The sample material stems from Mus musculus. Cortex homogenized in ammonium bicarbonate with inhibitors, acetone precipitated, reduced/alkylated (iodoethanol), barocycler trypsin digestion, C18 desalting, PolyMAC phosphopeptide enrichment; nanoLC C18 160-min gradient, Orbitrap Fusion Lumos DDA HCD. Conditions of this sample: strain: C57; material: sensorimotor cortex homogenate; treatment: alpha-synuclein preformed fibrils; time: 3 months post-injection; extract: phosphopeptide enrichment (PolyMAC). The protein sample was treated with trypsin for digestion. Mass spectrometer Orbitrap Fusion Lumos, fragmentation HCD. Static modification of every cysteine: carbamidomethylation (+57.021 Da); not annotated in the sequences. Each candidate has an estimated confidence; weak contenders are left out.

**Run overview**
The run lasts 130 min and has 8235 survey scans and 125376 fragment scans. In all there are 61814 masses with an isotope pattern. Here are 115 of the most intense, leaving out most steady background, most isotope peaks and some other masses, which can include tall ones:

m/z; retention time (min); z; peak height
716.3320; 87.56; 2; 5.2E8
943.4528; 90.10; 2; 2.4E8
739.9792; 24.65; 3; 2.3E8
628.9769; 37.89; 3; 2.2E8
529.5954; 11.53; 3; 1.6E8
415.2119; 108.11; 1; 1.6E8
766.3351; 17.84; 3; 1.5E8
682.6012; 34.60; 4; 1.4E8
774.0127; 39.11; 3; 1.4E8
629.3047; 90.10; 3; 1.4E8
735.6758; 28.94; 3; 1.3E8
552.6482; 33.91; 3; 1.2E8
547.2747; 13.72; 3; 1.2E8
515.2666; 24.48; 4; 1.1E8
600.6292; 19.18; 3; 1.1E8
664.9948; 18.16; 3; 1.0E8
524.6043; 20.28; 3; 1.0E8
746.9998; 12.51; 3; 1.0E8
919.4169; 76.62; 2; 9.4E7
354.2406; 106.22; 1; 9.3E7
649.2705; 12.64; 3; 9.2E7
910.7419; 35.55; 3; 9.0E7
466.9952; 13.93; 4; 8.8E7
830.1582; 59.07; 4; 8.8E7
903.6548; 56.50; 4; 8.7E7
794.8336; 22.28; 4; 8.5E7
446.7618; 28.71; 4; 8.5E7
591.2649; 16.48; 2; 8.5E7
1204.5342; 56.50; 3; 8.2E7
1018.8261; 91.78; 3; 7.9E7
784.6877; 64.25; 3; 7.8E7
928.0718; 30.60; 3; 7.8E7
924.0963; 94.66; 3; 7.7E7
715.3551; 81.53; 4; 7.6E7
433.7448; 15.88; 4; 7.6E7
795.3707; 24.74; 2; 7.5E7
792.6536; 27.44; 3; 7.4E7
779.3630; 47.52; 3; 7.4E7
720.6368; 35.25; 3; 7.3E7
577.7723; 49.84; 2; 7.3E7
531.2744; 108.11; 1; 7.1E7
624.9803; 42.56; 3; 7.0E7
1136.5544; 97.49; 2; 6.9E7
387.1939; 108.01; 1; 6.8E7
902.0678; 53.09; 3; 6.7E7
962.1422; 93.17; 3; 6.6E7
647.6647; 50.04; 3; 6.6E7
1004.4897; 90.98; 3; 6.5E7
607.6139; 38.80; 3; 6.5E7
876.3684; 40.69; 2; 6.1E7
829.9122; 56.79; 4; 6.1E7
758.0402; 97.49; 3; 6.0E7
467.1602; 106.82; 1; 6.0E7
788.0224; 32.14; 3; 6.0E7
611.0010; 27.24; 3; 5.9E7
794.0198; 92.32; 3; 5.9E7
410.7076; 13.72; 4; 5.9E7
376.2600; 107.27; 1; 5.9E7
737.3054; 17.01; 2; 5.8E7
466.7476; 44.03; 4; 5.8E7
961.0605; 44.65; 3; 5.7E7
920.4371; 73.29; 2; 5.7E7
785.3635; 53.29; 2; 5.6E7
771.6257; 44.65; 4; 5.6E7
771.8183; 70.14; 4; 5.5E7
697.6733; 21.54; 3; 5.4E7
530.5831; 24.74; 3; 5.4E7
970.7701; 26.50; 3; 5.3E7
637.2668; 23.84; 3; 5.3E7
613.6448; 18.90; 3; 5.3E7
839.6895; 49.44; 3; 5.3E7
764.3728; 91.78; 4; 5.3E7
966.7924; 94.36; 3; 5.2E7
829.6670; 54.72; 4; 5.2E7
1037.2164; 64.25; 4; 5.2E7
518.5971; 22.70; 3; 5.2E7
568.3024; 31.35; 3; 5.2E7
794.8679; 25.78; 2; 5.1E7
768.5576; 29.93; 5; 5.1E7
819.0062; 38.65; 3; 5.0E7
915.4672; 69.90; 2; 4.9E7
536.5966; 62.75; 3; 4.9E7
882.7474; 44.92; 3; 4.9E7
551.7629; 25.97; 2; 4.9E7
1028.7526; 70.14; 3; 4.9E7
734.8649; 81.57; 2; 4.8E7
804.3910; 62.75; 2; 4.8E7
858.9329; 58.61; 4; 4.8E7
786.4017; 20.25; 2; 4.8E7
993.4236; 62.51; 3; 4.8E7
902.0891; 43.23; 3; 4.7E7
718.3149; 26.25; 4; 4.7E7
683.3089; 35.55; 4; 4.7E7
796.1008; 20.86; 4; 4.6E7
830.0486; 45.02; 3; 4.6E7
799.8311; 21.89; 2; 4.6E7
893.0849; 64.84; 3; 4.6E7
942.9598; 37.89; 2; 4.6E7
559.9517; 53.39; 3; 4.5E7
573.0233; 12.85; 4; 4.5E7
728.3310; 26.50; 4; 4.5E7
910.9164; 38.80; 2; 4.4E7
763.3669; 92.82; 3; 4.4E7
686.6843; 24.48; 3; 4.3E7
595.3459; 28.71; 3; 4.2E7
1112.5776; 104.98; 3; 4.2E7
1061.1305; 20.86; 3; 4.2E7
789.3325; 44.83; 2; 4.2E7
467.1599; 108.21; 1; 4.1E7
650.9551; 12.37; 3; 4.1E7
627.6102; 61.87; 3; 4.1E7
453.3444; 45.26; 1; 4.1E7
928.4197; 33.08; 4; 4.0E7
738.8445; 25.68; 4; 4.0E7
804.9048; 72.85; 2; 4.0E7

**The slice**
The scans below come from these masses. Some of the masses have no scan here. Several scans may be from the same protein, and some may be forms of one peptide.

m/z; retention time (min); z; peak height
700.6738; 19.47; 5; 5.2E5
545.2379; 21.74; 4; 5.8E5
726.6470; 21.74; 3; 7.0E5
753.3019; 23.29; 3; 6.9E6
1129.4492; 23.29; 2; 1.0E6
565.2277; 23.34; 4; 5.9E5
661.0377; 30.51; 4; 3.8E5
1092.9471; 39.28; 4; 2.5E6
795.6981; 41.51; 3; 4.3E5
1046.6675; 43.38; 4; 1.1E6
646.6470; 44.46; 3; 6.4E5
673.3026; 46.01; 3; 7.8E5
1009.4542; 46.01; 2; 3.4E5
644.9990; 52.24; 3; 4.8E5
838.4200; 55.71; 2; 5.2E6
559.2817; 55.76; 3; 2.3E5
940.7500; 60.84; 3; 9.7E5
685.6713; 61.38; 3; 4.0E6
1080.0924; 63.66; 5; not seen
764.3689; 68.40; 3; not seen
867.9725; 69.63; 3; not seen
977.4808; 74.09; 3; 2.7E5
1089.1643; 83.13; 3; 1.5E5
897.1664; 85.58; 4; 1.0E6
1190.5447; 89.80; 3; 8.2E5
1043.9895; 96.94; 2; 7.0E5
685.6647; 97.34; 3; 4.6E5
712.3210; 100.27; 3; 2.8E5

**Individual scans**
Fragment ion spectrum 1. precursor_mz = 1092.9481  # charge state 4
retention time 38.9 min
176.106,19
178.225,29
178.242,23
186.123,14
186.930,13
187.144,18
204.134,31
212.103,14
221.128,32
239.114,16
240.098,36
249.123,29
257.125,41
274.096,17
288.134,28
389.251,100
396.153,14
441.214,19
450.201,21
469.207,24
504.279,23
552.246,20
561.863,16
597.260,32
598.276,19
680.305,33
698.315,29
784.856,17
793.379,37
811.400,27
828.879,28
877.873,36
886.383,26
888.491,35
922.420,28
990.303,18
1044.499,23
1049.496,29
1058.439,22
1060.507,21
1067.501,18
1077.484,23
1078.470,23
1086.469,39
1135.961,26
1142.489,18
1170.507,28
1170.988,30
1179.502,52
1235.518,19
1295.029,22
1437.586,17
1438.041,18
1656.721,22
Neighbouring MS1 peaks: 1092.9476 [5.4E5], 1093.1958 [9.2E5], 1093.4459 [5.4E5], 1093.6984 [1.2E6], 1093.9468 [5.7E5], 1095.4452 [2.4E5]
Fragment assignments: 204.13 (y2) | 389.25 (y4) | 504.28 (y5) | 888.49 (y8) | 249.12 (b2) | 469.21 (b4) | 698.32 (b6) | 811.40 (b7) | 186.12 (y2-H2O) | 877.87 (y16-H3PO4++) | 288.13 (b3-H2O) | 680.31 (b6-H2O) | 1049.50 (b9-H2O) | 221.13 (a2) | 441.21 (a4) | 257.13 (internal QQ) | 450.20 (internal TGYQ)
Leading candidate: FTGYQTIQQQSSSETEGEGGNTADAS(ph)S(ph)EEEGDRVEDGKGK
Assignment confidence: 30%
Alternatives: FTGYQTIQQQSS(ph)SETEGEGGNTADASS(ph)EEEGDRVEDGKGK (5%); FTGYQTIQQQSSS(ph)ETEGEGGNTADASS(ph)EEEGDRVEDGKGK (5%); FTGYQTIQQQS(ph)SSETEGEGGNTADASS(ph)EEEGDRVEDGKGK (5%)
From: Hepatoma-derived growth factor-related protein 3 (Hdgfl3, Q9JMG7), if the peptide is right

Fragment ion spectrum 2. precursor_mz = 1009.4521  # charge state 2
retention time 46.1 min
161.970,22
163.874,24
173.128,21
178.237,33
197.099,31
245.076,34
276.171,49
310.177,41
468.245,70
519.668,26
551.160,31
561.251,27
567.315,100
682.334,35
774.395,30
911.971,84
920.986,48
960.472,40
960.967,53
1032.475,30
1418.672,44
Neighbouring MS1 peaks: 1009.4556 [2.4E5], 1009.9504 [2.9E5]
Fragment assignments: 310.18 (y2) | 468.25 (y4) | 567.32 (y5) | 682.33 (y6) | 276.17 (b2) | 960.47 (parent-H3PO4++) | 960.97 (parent-H3PO4++ 13C)
Leading candidate: FKKS(ph)QS(ph)IDEIDVGTYK
Assignment confidence: 90%
From: Leucine-rich repeat-containing protein 7 (Lrrc7, Q80TE7)

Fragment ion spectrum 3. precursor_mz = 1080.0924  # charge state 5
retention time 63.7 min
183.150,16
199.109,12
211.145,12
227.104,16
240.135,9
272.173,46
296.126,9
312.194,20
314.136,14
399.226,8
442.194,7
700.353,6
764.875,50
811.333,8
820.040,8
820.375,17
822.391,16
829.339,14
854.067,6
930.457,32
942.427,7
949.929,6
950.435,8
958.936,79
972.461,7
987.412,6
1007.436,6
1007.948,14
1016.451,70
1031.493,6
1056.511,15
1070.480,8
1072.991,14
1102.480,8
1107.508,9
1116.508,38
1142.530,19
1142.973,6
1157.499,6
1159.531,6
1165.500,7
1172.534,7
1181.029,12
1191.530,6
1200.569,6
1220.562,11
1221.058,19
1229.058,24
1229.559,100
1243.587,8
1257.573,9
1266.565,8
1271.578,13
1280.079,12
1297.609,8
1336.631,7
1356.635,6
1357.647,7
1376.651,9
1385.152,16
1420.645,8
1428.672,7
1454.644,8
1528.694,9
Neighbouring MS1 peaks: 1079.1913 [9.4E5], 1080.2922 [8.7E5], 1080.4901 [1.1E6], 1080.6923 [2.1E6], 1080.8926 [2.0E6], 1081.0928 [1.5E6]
Fragment assignments: no assignments
Leading candidate: none found

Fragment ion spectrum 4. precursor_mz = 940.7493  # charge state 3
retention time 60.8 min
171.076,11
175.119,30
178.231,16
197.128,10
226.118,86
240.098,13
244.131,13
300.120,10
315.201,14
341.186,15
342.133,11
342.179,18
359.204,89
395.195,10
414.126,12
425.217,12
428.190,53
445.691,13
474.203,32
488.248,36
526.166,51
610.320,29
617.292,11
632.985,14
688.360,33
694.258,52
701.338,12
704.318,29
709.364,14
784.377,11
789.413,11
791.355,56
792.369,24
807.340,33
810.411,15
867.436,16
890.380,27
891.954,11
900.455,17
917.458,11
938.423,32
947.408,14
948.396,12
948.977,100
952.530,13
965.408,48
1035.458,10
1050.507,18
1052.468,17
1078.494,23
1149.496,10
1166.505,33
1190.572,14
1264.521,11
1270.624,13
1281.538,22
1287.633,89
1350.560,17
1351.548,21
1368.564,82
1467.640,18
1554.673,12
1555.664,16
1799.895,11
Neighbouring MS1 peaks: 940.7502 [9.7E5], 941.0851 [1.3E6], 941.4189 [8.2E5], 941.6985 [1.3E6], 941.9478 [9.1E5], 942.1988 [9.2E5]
Fragment assignments: 175.12 (y1) | 359.20 (y3) | 488.25 (y4) | 617.29 (y5) | 704.32 (y6) | 791.36 (y7) | 938.42 (y8) | 1052.47 (y9) | 1166.51 (y10) | 1281.54 (y11) | 1368.56 (y12) | 1467.64 (y13) | 1554.67 (y14) | 526.17 (b4) | 694.26 (b6) | 807.34 (b7) | 965.41 (b9) | 1078.49 (b10) | 342.18 (y3-NH3) | 1149.50 (y10-NH3) | 1264.52 (y11-NH3) | 1350.56 (y12-H2O) | 1351.55 (y12-NH3) | 428.19 (b4-H3PO4) | 709.36 (b7-H3PO4) | 810.41 (b8-H3PO4) | 890.38 (b8-H2O) | 445.69 (b8-H2O++) | 867.44 (b9-H3PO4) | 947.41 (b9-H2O) | 948.40 (b9-NH3) | 474.20 (b9-H2O++) | 300.12 (internal SDP) | 1555.66 (y14 13C)
Leading candidate: RS(ph)SDPALTGLSTSVSDNNFSSEEPSR
Assignment confidence: 50%
Alternatives: RSS(ph)DPALTGLSTSVSDNNFSSEEPSR (45%)
From: Partitioning defective 3 homolog (Pard3, A5D6P2)

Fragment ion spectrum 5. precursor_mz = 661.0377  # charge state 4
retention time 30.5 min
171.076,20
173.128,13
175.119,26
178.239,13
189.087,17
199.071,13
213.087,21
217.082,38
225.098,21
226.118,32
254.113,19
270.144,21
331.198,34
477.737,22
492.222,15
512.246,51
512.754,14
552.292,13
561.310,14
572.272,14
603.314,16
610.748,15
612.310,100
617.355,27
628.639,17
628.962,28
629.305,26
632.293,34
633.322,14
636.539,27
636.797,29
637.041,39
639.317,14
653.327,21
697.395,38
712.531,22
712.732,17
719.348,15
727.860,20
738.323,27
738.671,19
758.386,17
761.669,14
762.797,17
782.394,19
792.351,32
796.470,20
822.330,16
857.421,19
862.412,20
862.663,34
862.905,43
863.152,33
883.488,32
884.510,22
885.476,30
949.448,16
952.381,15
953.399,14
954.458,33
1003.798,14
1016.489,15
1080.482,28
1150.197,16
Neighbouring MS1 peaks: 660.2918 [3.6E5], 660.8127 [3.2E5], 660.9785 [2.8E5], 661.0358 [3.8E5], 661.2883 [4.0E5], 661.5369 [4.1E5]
Fragment assignments: 331.20 (y3) | 697.40 (b7) | 796.47 (b8) | 883.49 (b9) | 561.31 (b11++) | 727.86 (b14++) | 572.27 (y6-H3PO4) | 792.35 (y8-H3PO4) | 952.38 (y9-H3PO4) | 610.75 (y11-H3PO4++) | 552.29 (b11-H2O++) | 653.33 (b13-H2O++) | 719.35 (b14-NH3++) | 636.54 (parent-H3PO4++++)
Leading candidate: AVGRLEAVSHTSDMHCGYGDS(ph)PSK
Assignment confidence: 85%
Alternatives: AVGRLEAVSHTSDMHCGYGDSPS(ph)K (5%)
From: Adenylyl cyclase-associated protein 1 (Cap1, P40124)

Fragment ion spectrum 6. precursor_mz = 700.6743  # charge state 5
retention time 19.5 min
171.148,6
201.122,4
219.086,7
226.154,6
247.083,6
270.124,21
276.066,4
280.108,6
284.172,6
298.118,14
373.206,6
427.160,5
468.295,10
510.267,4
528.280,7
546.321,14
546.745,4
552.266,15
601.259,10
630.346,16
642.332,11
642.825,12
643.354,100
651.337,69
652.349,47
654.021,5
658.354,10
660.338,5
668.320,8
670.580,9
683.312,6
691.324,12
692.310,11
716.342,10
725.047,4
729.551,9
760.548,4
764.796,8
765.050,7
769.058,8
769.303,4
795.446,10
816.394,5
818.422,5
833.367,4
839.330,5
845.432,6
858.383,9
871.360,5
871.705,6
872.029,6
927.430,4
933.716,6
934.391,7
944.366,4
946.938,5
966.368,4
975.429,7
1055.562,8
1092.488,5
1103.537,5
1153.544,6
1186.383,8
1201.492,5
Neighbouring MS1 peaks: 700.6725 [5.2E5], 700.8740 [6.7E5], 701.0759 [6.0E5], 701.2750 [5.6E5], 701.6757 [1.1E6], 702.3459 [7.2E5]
Fragment assignments: 284.17 (y2) | 510.27 (y4) | 858.38 (y7) | 1092.49 (y9) | 546.75 (y9++) | 716.34 (y12++) | 816.39 (y14++) | 871.36 (y22+++) | 298.12 (b2) | 427.16 (b3) | 280.11 (b2-H2O) | 270.12 (a2)
Leading candidate: (pyro)-QWECDGENDCHDHSDEAPKNPHCTSPEHK
Assignment confidence: 90%
From: Prolow-density lipoprotein receptor-related protein 1 (Lrp1, Q91ZX7)

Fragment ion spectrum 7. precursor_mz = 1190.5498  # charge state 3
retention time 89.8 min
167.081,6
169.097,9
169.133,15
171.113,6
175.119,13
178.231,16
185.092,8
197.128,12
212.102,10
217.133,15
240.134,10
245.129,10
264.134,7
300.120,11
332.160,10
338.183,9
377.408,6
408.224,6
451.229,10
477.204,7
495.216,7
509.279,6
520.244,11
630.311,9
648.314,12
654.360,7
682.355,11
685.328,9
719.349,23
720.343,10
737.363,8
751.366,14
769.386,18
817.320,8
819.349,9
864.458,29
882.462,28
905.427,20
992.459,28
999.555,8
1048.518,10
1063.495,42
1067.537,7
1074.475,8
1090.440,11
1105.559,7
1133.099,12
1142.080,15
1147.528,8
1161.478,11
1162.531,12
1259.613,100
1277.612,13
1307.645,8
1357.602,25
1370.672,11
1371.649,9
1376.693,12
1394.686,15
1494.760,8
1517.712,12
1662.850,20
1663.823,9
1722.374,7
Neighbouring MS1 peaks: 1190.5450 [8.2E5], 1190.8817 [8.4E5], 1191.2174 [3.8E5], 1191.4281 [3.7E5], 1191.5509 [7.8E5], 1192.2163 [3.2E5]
Fragment assignments: 175.12 (y1) | 451.23 (y3) | 817.32 (y6) | 1090.44 (y8) | 1161.48 (y9) | 1357.60 (y11) | 682.36 (b7) | 769.39 (b8) | 882.46 (b9) | 1307.65 (b14) | 1394.69 (b15) | 520.24 (y4-H3PO4) | 648.31 (y5-H3PO4) | 719.35 (y6-H3PO4) | 905.43 (y7-H3PO4) | 992.46 (y8-H3PO4) | 1063.50 (y9-H3PO4) | 1259.61 (y11-H3PO4) | 630.31 (y11-H3PO4++) | 751.37 (b8-H2O) | 864.46 (b9-H2O) | 1105.56 (b12-H2O) | 1376.69 (b15-H2O) | 737.36 (b16-H2O++) | 654.36 (a7) | 167.08 (internal PS-H2O) | 169.13 (internal PV-CO) | 171.11 (internal VA) | 185.09 (internal PS) | 197.13 (internal PV) | 217.13 (internal PF-CO) | 245.13 (internal PF) | 332.16 (internal SPF) | 338.18 (internal SIH)
Leading candidate: GSSLSIHSLPSGPSSPFSTEEQPVASWAQS(ph)FER
Assignment confidence: 90%
From: Regulator of G-protein signaling 14 (Rgs14, P97492)

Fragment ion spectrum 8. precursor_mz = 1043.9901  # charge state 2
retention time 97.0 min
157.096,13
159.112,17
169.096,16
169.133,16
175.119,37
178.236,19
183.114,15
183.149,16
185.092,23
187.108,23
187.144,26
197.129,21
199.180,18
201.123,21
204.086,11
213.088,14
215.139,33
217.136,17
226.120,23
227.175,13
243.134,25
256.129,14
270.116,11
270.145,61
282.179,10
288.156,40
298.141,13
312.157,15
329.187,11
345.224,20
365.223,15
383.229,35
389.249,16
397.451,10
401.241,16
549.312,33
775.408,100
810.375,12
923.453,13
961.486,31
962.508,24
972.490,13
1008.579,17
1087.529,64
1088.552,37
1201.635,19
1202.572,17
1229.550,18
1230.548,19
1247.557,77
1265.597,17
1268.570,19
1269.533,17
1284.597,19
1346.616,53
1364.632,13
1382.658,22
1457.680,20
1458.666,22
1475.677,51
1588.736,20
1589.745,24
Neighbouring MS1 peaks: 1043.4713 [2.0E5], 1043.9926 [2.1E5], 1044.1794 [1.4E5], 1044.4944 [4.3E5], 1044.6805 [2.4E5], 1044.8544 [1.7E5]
Fragment assignments: 175.12 (y1) | 345.22 (y3) | 549.31 (y5) | 775.41 (y7) | 961.49 (y8) | 187.11 (b2) | 288.16 (b3) | 401.24 (b4) | 1087.53 (y10-H3PO4) | 1247.56 (y11-H3PO4) | 1346.62 (y12-H3PO4) | 1475.68 (y13-H3PO4) | 1588.74 (y14-H3PO4) | 169.10 (b2-H2O) | 270.15 (b3-H2O) | 383.23 (b4-H2O) | 159.11 (a2) | 183.11 (internal VT-H2O) | 187.14 (internal TL-CO) | 197.13 (internal TL-H2O) | 199.18 (internal LL-CO) | 201.12 (internal VT) | 215.14 (internal TL) | 227.18 (internal LL) | 243.13 (internal LE) | 1589.75 (y14-H3PO4 13C)
Leading candidate: SVTLLEVCGS(ph)WPEGFGLR
Assignment confidence: 99%
From: BCAS3 microtubule associated cell migration factor (Bcas3, Q8CCN5)

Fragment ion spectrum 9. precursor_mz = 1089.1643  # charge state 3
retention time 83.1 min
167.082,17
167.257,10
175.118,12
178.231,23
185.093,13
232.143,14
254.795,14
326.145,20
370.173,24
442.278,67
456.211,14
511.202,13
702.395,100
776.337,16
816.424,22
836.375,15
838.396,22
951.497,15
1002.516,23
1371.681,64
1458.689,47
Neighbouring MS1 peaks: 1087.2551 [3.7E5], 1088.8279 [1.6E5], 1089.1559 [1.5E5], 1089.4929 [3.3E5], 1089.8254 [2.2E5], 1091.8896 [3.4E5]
Fragment assignments: 175.12 (y1) | 232.14 (y2) | 442.28 (y4) | 702.40 (y6) | 816.42 (y7) | 1002.52 (y8) | 1371.68 (y12) | 1458.69 (y13) | 838.40 (b8-H3PO4) | 951.50 (b9-H3PO4) | 167.08 (internal PS-H2O) | 185.09 (internal PS) | 370.17 (internal PSGQ)
Leading candidate: T(ph)PSQQSNILDNGQEDVSPSGQWNPYPLGR selected as M+1
Assignment confidence: 45%
Alternatives: TPS(ph)QQSNILDNGQEDVSPSGQWNPYPLGR selected as M+1 (15%); TPSQQS(ph)NILDNGQEDVSPSGQWNPYPLGR selected as M+1 (15%); T(ph)PSQQSNILDN(deam)GQEDVSPSGQWNPYPLGR (10%)
From: Leucine-rich repeat-containing protein 7 (Lrrc7, Q80TE7)

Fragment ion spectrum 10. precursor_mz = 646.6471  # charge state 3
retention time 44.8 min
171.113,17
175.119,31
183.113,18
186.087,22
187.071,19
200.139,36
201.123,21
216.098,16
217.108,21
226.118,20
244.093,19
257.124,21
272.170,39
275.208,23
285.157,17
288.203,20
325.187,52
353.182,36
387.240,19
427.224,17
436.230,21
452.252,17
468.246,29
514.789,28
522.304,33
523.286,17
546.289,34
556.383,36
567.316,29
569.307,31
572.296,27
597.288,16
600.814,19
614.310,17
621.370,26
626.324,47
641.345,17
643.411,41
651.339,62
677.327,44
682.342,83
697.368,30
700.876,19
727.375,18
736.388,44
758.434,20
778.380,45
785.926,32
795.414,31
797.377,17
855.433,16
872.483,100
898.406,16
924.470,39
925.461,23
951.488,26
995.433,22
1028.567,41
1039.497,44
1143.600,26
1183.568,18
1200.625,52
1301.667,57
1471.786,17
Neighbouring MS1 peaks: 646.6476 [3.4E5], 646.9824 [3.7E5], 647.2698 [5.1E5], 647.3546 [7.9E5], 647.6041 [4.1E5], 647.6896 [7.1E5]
Relative to scan 2, this peptide measures about 79.97 Da lighter. Recurring here: that scan's y4, y5 and y6.
Fragment assignments: 468.25 (y4) | 567.32 (y5) | 682.34 (y6) | 924.47 (y8) | 1039.50 (y9) | 387.24 (b3-NH3)
Leading candidate: FKKS(ph)QSIDEIDVGTYK
Assignment confidence: 50%
Alternatives: FKKSQS(ph)IDEIDVGTYK (40%)
From: Leucine-rich repeat-containing protein 7 (Lrrc7, Q80TE7)

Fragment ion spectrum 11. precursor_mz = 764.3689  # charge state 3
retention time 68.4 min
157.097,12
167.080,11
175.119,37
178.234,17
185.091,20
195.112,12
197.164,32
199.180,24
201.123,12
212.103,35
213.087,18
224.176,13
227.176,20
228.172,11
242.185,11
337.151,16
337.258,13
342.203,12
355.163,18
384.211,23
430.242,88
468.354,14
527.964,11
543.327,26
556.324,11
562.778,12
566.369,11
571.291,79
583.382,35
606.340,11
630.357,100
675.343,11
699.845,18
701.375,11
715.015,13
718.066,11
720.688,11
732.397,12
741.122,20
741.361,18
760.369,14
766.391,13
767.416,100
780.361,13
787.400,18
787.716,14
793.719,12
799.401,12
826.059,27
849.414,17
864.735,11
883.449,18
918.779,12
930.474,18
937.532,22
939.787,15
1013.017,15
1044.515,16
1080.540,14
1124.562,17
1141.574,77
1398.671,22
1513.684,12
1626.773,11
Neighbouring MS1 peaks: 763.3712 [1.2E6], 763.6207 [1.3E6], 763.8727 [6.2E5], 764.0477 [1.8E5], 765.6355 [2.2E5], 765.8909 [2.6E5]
Fragment assignments: 175.12 (y1) | 430.24 (y4) | 543.33 (y5) | 630.36 (y6) | 767.42 (y7) | 384.21 (y7++) | 930.47 (y8) | 1044.52 (y9) | 1141.57 (y10) | 571.29 (y10++) | 1398.67 (y13) | 699.85 (y13++) | 1124.56 (y10-NH3) | 562.78 (y10-NH3++) | 157.10 (internal PS-CO) | 167.08 (internal PS-H2O) | 185.09 (internal PS) | 201.12 (internal SL) | 212.10 (internal PN) | 355.16 (internal GAEP)
Leading candidate: ST(ph)PTKALNGAEPNYHSLPSAR
Assignment confidence: 50%
Alternatives: S(ph)TPTKALNGAEPNYHSLPSAR (25%); STPT(ph)KALNGAEPNYHSLPSAR (10%)
From: Ragulator complex protein LAMTOR1 (Lamtor1, Q9CQ22)

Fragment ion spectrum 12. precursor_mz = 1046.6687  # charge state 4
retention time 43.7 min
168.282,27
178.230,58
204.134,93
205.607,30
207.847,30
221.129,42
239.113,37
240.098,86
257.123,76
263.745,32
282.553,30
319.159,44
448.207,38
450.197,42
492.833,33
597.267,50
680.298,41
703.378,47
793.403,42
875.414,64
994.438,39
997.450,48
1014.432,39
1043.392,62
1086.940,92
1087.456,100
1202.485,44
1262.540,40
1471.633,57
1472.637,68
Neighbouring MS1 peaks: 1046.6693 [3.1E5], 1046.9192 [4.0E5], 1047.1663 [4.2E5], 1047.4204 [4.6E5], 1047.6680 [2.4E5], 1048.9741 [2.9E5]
Fragment assignments: no assignments
Leading candidate: no confident match

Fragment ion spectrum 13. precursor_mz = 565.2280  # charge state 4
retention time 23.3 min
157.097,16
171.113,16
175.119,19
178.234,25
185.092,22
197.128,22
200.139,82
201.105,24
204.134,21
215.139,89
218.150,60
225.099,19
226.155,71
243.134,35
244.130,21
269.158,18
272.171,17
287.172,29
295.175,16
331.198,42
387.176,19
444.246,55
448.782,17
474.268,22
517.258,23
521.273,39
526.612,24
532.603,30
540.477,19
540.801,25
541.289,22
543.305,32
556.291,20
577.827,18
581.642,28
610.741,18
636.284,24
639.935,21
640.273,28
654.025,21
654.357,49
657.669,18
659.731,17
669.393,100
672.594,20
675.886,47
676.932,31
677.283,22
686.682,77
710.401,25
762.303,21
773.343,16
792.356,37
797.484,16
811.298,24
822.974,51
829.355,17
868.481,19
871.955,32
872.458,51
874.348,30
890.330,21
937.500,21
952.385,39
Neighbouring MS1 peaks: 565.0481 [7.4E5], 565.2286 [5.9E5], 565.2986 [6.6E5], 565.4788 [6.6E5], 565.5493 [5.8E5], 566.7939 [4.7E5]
Fragment assignments: 331.20 (y3) | 890.33 (y8) | 659.73 (y11++) | 672.59 (y18+++) | 243.13 (b2) | 157.10 (y3-H2O++) | 792.36 (y8-H3PO4) | 952.39 (y9-H3PO4) | 610.74 (y11-H3PO4++) | 762.30 (y14-H3PO4++) | 874.35 (y16-H3PO4++) | 215.14 (a2)
Leading candidate: LEAVSHTSDMHCGYGDS(ph)PSK
Assignment confidence: 90%
From: Adenylyl cyclase-associated protein 1 (Cap1, P40124)

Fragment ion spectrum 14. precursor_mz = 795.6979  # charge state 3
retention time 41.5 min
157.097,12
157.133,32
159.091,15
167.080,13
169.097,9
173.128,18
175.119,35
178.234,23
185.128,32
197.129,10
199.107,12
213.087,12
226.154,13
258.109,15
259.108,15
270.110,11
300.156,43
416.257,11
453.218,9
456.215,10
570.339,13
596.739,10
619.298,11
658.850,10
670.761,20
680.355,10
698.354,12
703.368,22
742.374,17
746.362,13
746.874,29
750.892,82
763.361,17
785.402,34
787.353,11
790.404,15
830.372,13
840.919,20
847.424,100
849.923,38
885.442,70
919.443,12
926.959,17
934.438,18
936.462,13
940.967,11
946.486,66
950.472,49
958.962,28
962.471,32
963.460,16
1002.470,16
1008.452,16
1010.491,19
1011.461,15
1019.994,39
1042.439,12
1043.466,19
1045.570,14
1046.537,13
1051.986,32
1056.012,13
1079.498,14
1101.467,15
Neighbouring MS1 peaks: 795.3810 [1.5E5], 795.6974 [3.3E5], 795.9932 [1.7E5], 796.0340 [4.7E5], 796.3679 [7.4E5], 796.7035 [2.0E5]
Fragment assignments: 175.12 (y1) | 416.26 (y3) | 703.37 (y6) | 790.40 (y7) | 847.42 (y8) | 946.49 (y9) | 1045.57 (y10) | 658.85 (y12++) | 750.89 (y14++) | 934.44 (y17++) | 1043.47 (y19++) | 185.13 (b2) | 300.16 (b3) | 670.76 (b12++) | 742.37 (y14-NH3++) | 785.40 (y15-H3PO4++) | 849.92 (y16-H3PO4++) | 885.44 (y17-H3PO4++) | 958.96 (y18-H3PO4++) | 1011.46 (y19-CH4SO++) | 1051.99 (y20-H3PO4++) | 157.13 (a2) | 157.10 (internal VG) | 258.11 (internal ADA)
Leading candidate: LADAM(ox)AES(ph)PSRDVVGSGTELQR
Assignment confidence: 99%
From: BCAS3 microtubule associated cell migration factor (Bcas3, Q8CCN5)

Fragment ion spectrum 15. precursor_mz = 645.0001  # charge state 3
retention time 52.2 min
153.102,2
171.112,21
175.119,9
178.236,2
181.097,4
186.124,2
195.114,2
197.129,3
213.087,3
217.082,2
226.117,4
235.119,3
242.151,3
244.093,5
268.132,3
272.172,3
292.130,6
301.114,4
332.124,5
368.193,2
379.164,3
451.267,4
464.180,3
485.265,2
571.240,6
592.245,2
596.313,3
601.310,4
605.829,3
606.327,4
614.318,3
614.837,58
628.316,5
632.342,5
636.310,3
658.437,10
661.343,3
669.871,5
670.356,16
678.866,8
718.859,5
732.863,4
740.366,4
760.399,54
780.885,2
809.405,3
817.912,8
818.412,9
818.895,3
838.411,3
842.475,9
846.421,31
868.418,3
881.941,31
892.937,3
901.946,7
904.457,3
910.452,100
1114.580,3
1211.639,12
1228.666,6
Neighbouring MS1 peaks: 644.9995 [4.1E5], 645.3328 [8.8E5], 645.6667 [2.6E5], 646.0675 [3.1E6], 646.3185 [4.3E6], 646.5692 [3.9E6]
Fragment assignments: 175.12 (y1) | 658.44 (y5) | 451.27 (y7++) | 1228.67 (y10) | 614.84 (y10++) | 678.87 (y11++) | 760.40 (y12++) | 817.91 (y13++) | 846.42 (y14++) | 881.94 (y15++) | 910.45 (y16++) | 171.11 (b2) | 242.15 (b3) | 1114.58 (y9-NH3) | 1211.64 (y10-NH3) | 605.83 (y10-H2O++) | 606.33 (y10-NH3++) | 670.36 (y11-NH3++) | 809.41 (y13-NH3++) | 901.95 (y16-NH3++) | 153.10 (b2-H2O) | 226.12 (internal QP) | 244.09 (internal QD) | 292.13 (internal YQ) | 301.11 (internal GAGD) | 464.18 (internal GDYQ) | 571.24 (internal PTEQD) | 818.41 (y13++ 13C)
Leading candidate: IGAGDYQPTEQDILRTR
Assignment confidence: 99%
From: Guanine nucleotide-binding protein G(o) subunit alpha (Gnao1, P18872)

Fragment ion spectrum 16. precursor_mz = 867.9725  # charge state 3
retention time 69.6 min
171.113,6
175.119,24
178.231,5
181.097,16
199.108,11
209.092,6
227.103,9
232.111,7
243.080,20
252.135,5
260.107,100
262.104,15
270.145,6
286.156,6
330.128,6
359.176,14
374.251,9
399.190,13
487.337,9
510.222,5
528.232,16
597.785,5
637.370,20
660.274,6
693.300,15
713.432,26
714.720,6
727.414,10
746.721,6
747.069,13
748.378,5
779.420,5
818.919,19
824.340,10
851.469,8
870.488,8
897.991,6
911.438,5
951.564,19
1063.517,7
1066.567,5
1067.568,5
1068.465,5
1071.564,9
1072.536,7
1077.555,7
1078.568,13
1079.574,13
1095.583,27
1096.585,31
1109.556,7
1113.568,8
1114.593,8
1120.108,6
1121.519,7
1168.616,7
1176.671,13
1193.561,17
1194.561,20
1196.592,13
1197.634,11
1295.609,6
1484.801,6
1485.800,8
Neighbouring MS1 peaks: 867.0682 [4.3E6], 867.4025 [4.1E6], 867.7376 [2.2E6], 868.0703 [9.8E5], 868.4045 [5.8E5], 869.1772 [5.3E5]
Fragment assignments: 175.12 (y1) | 693.30 (y6) | 824.34 (y7) | 1068.47 (y9)
Leading candidate: GVDFES(ph)DEDDDDDPFMSSSCPR
Assignment confidence: 60%
From: Double-strand break repair protein MRE11 (Mre11, Q61216), if the peptide is right

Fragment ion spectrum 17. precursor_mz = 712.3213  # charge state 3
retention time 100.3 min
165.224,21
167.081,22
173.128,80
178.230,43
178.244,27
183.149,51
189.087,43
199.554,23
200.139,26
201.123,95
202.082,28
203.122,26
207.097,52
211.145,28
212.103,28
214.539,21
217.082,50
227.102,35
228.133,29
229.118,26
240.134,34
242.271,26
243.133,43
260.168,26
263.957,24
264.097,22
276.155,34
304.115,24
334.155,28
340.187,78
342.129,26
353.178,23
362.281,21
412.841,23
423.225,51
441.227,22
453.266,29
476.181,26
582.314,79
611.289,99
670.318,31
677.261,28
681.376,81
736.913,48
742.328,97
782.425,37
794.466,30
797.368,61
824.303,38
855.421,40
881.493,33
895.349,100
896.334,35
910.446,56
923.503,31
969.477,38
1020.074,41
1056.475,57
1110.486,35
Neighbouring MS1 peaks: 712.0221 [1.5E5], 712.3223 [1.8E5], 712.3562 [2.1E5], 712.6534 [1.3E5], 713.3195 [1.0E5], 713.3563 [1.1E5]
Fragment assignments: 276.16 (y2) | 423.23 (y3) | 611.29 (y5) | 742.33 (y6) | 855.42 (y7) | 1056.48 (y9) | 824.30 (b7) | 895.35 (b8) | 1110.49 (y10-NH3) | 677.26 (b6-H2O) | 797.37 (b8-H3PO4) | 910.45 (b9-H3PO4)
Leading candidate: VPS(ph)TETEALASNLMGMFEK
Assignment confidence: 50%
Alternatives: VPST(ph)ETEALASNLMGMFEK (30%); VPSTET(ph)EALASNLMGMFEK (20%)
From: Rab GDP dissociation inhibitor alpha (Gdi1, P50396)

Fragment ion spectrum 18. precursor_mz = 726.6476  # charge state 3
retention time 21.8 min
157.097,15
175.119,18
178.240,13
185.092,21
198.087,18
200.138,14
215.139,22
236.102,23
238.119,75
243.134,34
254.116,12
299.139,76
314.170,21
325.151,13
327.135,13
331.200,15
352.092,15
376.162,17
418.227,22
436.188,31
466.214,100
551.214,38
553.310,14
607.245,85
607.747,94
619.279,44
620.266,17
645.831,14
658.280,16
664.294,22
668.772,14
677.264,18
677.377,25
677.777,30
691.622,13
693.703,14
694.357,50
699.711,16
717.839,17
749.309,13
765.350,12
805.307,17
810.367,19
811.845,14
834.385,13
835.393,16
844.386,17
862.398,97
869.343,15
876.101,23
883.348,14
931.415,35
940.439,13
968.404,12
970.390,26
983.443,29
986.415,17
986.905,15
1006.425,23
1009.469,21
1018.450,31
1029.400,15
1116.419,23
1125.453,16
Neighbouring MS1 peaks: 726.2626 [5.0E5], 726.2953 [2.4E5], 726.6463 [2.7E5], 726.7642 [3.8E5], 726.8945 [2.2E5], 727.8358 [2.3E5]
Against scan 13, this peptide measures about 79.96 Da lighter. Recurring here: that scan's b2 and y3. Moved by the same mass: scan 13's y8 to 810.37.
Fragment assignments: 331.20 (y3) | 418.23 (y4) | 810.37 (y8) | 970.39 (y9) | 677.26 (y12++) | 883.35 (y16++) | 968.40 (y18++) | 243.13 (b2) | 314.17 (b3) | 940.44 (b9) | 157.10 (y3-H2O++) | 215.14 (a2)
Leading candidate: LEAVSHTSDMHCGYGDSPSK
Assignment confidence: 90%
From: Adenylyl cyclase-associated protein 1 (Cap1, P40124)

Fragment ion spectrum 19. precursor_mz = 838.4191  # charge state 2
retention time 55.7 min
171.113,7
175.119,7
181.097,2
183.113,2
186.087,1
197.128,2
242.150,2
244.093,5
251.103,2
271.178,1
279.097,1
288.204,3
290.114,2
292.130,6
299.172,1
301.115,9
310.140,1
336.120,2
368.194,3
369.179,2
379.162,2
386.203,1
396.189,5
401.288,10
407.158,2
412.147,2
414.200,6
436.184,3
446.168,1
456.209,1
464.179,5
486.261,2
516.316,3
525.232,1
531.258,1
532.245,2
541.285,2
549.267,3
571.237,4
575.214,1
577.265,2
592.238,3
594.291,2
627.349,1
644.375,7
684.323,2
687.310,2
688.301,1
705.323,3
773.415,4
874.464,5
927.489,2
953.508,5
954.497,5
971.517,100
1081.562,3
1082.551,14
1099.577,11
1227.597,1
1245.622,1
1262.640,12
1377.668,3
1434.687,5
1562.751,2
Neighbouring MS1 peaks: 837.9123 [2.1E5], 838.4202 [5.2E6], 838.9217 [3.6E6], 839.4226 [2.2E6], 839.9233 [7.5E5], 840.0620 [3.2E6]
Relative to scan 15, this peptide measures about 257.15 Da lighter. Shared peaks include that scan's b2, b3 and y1. Shifted by that mass, divided by the ion's charge: that scan's y5 to 401.29 (y3 here), y10 to 971.52 (y8 here), y10++ to 486.26 (y8++ here).
Fragment assignments: 175.12 (y1) | 288.20 (y2) | 401.29 (y3) | 516.32 (y4) | 644.38 (y5) | 773.42 (y6) | 874.46 (y7) | 971.52 (y8) | 486.26 (y8++) | 1099.58 (y9) | 1262.64 (y10) | 1377.67 (y11) | 1434.69 (y12) | 1562.75 (y14) | 171.11 (b2) | 242.15 (b3) | 299.17 (b4) | 414.20 (b5) | 577.27 (b6) | 705.32 (b7) | 271.18 (y2-NH3) | 627.35 (y5-NH3) | 953.51 (y8-H2O) | 954.50 (y8-NH3) | 1081.56 (y9-H2O) | 1082.55 (y9-NH3) | 541.29 (y9-H2O++) | 1245.62 (y10-NH3) | 396.19 (b5-H2O) | 687.31 (b7-H2O) | 688.30 (b7-NH3) | 386.20 (a5) | 549.27 (a6) | 186.09 (internal GAG) | 244.09 (internal QD) | 251.10 (internal DY-CO) | 279.10 (internal DY) | 292.13 (internal YQ) | 301.12 (internal GAGD) | 336.12 (internal GDY) | 407.16 (internal DYQ) | 456.21 (internal QPTE) | 464.18 (internal GDYQ) | 571.24 (internal PTEQD) | 684.32 (internal PTEQDI)
Leading candidate: IGAGDYQPTEQDILR
Assignment confidence: 99%
From: Guanine nucleotide-binding protein G(o) subunit alpha (Gnao1, P18872)

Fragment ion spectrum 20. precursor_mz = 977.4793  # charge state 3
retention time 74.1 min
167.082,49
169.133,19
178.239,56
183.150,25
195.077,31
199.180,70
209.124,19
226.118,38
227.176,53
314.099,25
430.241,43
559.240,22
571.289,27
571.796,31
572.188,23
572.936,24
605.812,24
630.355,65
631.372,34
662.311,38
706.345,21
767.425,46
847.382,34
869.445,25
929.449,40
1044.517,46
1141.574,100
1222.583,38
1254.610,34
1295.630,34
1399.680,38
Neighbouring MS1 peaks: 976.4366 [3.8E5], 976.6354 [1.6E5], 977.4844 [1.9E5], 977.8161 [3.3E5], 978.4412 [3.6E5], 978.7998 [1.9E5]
Fragment assignments: 430.24 (y4) | 630.36 (y6) | 767.43 (y7) | 1044.52 (y9) | 1141.57 (y10) | 571.29 (y10++) | 227.18 (b2) | 199.18 (a2) | 571.80 (y10++ 13C)
Leading candidate: LLLDPS(ph)STPTKALN(deam)GAEPNYHSLPSAR
Assignment confidence: 45%
Alternatives: LLLDPSST(ph)PTKALNGAEPNYHSLPSAR selected as M+1 (5%)
From: Ragulator complex protein LAMTOR1 (Lamtor1, Q9CQ22), if the peptide is right

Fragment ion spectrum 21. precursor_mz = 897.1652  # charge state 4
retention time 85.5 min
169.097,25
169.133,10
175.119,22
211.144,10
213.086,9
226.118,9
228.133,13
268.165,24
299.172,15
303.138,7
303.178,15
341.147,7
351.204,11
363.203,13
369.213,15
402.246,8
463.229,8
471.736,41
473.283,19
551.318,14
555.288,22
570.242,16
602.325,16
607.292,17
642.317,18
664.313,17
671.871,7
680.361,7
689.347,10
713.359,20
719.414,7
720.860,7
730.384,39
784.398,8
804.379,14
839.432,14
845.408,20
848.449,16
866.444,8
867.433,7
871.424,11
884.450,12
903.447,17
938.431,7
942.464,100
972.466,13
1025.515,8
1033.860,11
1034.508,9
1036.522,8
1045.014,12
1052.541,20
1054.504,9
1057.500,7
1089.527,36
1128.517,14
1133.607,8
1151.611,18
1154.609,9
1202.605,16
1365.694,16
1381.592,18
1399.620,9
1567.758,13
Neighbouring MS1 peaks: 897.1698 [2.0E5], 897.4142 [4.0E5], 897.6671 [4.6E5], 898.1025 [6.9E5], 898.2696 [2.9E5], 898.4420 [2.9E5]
Fragment assignments: 175.12 (y1) | 303.18 (y2) | 402.25 (y3) | 473.28 (y4) | 602.33 (y5) | 730.38 (y6) | 845.41 (y7) | 942.46 (y8) | 471.74 (y8++) | 1128.52 (y10) | 551.32 (b6) | 884.45 (b9) | 1052.54 (b11) | 1151.61 (b12) | 713.36 (y6-NH3) | 1399.62 (y13-H2O) | 866.44 (b9-H2O) | 1133.61 (b12-H2O) | 169.10 (internal PA) | 211.14 (internal PL) | 213.09 (internal PD) | 228.13 (internal VQ) | 268.17 (internal PAV) | 299.17 (internal AVQ) | 341.15 (internal PDQ) | 369.21 (internal TPAV) | 570.24 (internal PVDEE)
Leading candidate: GPSPLVTMTPAVPAVT(ph)PVDEESSDGEPDQEAVQR
Assignment confidence: 45%
Alternatives: GPSPLVTMTPAVPAVTPVDEES(ph)SDGEPDQEAVQR (25%); GPSPLVTMTPAVPAVTPVDEESS(ph)DGEPDQEAVQR (20%)
From: Serine/threonine-protein kinase SIK3 (Sik3, Q6P4S6)

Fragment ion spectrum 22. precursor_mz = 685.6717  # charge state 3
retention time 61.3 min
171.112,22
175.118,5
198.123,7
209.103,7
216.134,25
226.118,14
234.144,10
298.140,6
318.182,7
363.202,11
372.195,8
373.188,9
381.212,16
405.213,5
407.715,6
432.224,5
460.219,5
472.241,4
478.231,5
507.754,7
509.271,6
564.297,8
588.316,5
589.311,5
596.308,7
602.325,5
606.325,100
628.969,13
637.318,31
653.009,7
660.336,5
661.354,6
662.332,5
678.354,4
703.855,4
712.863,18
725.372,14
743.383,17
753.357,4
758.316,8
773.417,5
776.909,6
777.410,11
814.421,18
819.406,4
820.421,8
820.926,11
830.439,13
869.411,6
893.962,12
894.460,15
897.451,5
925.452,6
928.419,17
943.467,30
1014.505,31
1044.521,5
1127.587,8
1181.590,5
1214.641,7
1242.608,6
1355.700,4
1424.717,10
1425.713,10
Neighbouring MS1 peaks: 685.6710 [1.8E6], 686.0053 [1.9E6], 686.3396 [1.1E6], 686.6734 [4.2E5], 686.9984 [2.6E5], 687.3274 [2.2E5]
Fragment assignments: 234.14 (y2) | 381.21 (y3) | 509.27 (y4) | 606.33 (y5) | 743.38 (y6) | 372.20 (y6++) | 814.42 (y7) | 407.72 (y7++) | 943.47 (y8) | 472.24 (y8++) | 1014.51 (y9) | 507.75 (y9++) | 1127.59 (y10) | 564.30 (y10++) | 1242.61 (y11) | 1355.70 (y12) | 678.35 (y12++) | 869.41 (y15++) | 628.97 (y16+++) | 171.11 (b2) | 318.18 (b3) | 405.21 (b4) | 928.42 (b8) | 216.13 (y2-H2O) | 363.20 (y3-H2O) | 588.32 (y5-H2O) | 725.37 (y6-H2O) | 925.45 (y8-H2O) | 1424.72 (y13-H3PO4) | 712.86 (y13-H3PO4++) | 776.91 (y14-H3PO4++) | 820.42 (y15-H3PO4++) | 893.96 (y16-H3PO4++) | 602.33 (b6-H3PO4) | 830.44 (b8-H3PO4) | 1214.64 (b12-H3PO4) | 653.01 (parent-H3PO4+++) | 198.12 (internal PQ-CO) | 209.10 (internal AH) | 226.12 (internal PQ) | 373.19 (internal PQF) | 460.22 (internal PQFS) | 820.93 (y15-H3PO4++ 13C) | 894.46 (y16-H3PO4++ 13C) | 1425.71 (y13-H3PO4 13C)
Leading candidate: AVFSKS(ph)LDIAEAHPQFSK
Assignment confidence: 99%
From: BR serine/threonine kinase 2 (Brsk2, G3UWV4)

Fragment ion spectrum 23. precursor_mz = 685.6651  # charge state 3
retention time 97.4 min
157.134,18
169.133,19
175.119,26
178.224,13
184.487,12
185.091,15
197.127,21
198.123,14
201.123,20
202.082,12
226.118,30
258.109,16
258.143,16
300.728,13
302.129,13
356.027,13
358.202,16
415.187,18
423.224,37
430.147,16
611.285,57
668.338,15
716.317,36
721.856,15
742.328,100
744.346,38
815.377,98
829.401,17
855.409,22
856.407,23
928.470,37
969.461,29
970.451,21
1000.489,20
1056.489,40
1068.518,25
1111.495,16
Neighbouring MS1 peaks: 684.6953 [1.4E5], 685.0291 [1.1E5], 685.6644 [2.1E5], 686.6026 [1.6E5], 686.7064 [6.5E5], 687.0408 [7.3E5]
Fragment assignments: 423.22 (y3) | 611.29 (y5) | 742.33 (y6) | 855.41 (y7) | 969.46 (y8) | 1056.49 (y9) | 197.13 (b2) | 744.35 (b7) | 815.38 (b8) | 928.47 (b9) | 258.14 (y2-H2O) | 1068.52 (b11-H2O) | 169.13 (a2) | 185.09 (internal PS) | 202.08 (internal SN) | 856.41 (y7 13C)
Leading candidate: VPSTETEALASNLMGMFEK
Assignment confidence: 99%
From: Rab GDP dissociation inhibitor alpha (Gdi1, P50396)

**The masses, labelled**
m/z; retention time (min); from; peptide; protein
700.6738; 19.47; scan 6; (pyro)-QWECDGENDCHDHSDEAPKNPHCTSPEHK; Lrp1
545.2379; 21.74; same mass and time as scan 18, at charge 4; LEAVSHTSDMHCGYGDSPSK; Cap1
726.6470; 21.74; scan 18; LEAVSHTSDMHCGYGDSPSK; Cap1
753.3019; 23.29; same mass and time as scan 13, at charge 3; LEAVSHTSDMHCGYGDS(ph)PSK; Cap1
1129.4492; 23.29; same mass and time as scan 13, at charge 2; LEAVSHTSDMHCGYGDS(ph)PSK; Cap1
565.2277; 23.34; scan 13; LEAVSHTSDMHCGYGDS(ph)PSK; Cap1
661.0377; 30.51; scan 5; AVGRLEAVSHTSDMHCGYGDS(ph)PSK (site uncertain); Cap1
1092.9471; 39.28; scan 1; FTGYQTIQQQSSSETEGEGGNTADAS(ph)S(ph)EEEGDRVEDGKGK (only a guess); Hdgfl3, if the peptide is right
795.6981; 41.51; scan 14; LADAM(ox)AES(ph)PSRDVVGSGTELQR; Bcas3
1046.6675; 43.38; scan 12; unknown; -
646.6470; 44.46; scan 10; FKKS(ph)QSIDEIDVGTYK (site uncertain); Lrrc7
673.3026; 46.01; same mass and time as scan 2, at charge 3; FKKS(ph)QS(ph)IDEIDVGTYK; Lrrc7
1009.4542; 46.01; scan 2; FKKS(ph)QS(ph)IDEIDVGTYK; Lrrc7
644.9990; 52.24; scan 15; IGAGDYQPTEQDILRTR; Gnao1
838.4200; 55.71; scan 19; IGAGDYQPTEQDILR; Gnao1
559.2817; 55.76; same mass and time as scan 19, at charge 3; IGAGDYQPTEQDILR; Gnao1
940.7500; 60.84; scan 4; RS(ph)SDPALTGLSTSVSDNNFSSEEPSR (site uncertain); Pard3
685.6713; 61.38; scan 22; AVFSKS(ph)LDIAEAHPQFSK; Brsk2
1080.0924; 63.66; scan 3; unknown; -
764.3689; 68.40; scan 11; ST(ph)PTKALNGAEPNYHSLPSAR (site uncertain); Lamtor1
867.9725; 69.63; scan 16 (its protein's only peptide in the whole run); GVDFES(ph)DEDDDDDPFMSSSCPR (uncertain); Mre11, if the peptide is right (rests on one peptide)
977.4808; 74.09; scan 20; LLLDPS(ph)STPTKALN(deam)GAEPNYHSLPSAR (only a guess); Lamtor1, if the peptide is right
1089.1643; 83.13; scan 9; T(ph)PSQQSNILDNGQEDVSPSGQWNPYPLGR selected as M+1 (modification uncertain); Lrrc7
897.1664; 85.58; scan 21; GPSPLVTMTPAVPAVT(ph)PVDEESSDGEPDQEAVQR (site uncertain); Sik3
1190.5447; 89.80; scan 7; GSSLSIHSLPSGPSSPFSTEEQPVASWAQS(ph)FER; Rgs14
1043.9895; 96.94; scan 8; SVTLLEVCGS(ph)WPEGFGLR; Bcas3
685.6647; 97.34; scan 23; VPSTETEALASNLMGMFEK; Gdi1
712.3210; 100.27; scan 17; VPS(ph)TETEALASNLMGMFEK (site uncertain); Gdi1

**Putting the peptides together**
- Scans 2, 9 and 10: 2 peptides of Leucine-rich repeat-containing protein 7 (Lrrc7, Q80TE7). These scans cover residues 944-959 and 1286-1314 of its 1490 residues.
- Scans 5, 13 and 18: 2 peptides of Adenylyl cyclase-associated protein 1 (Cap1, P40124). These scans cover residues 14-37 of its 474 residues.
- Scans 8 and 14: 2 peptides of BCAS3 microtubule associated cell migration factor (Bcas3, Q8CCN5). These scans cover residues 829-846 and 862-883 of its 928 residues.
- Scans 15 and 19: 2 peptides of Guanine nucleotide-binding protein G(o) subunit alpha (Gnao1, P18872). These scans cover residues 163-179 of its 354 residues.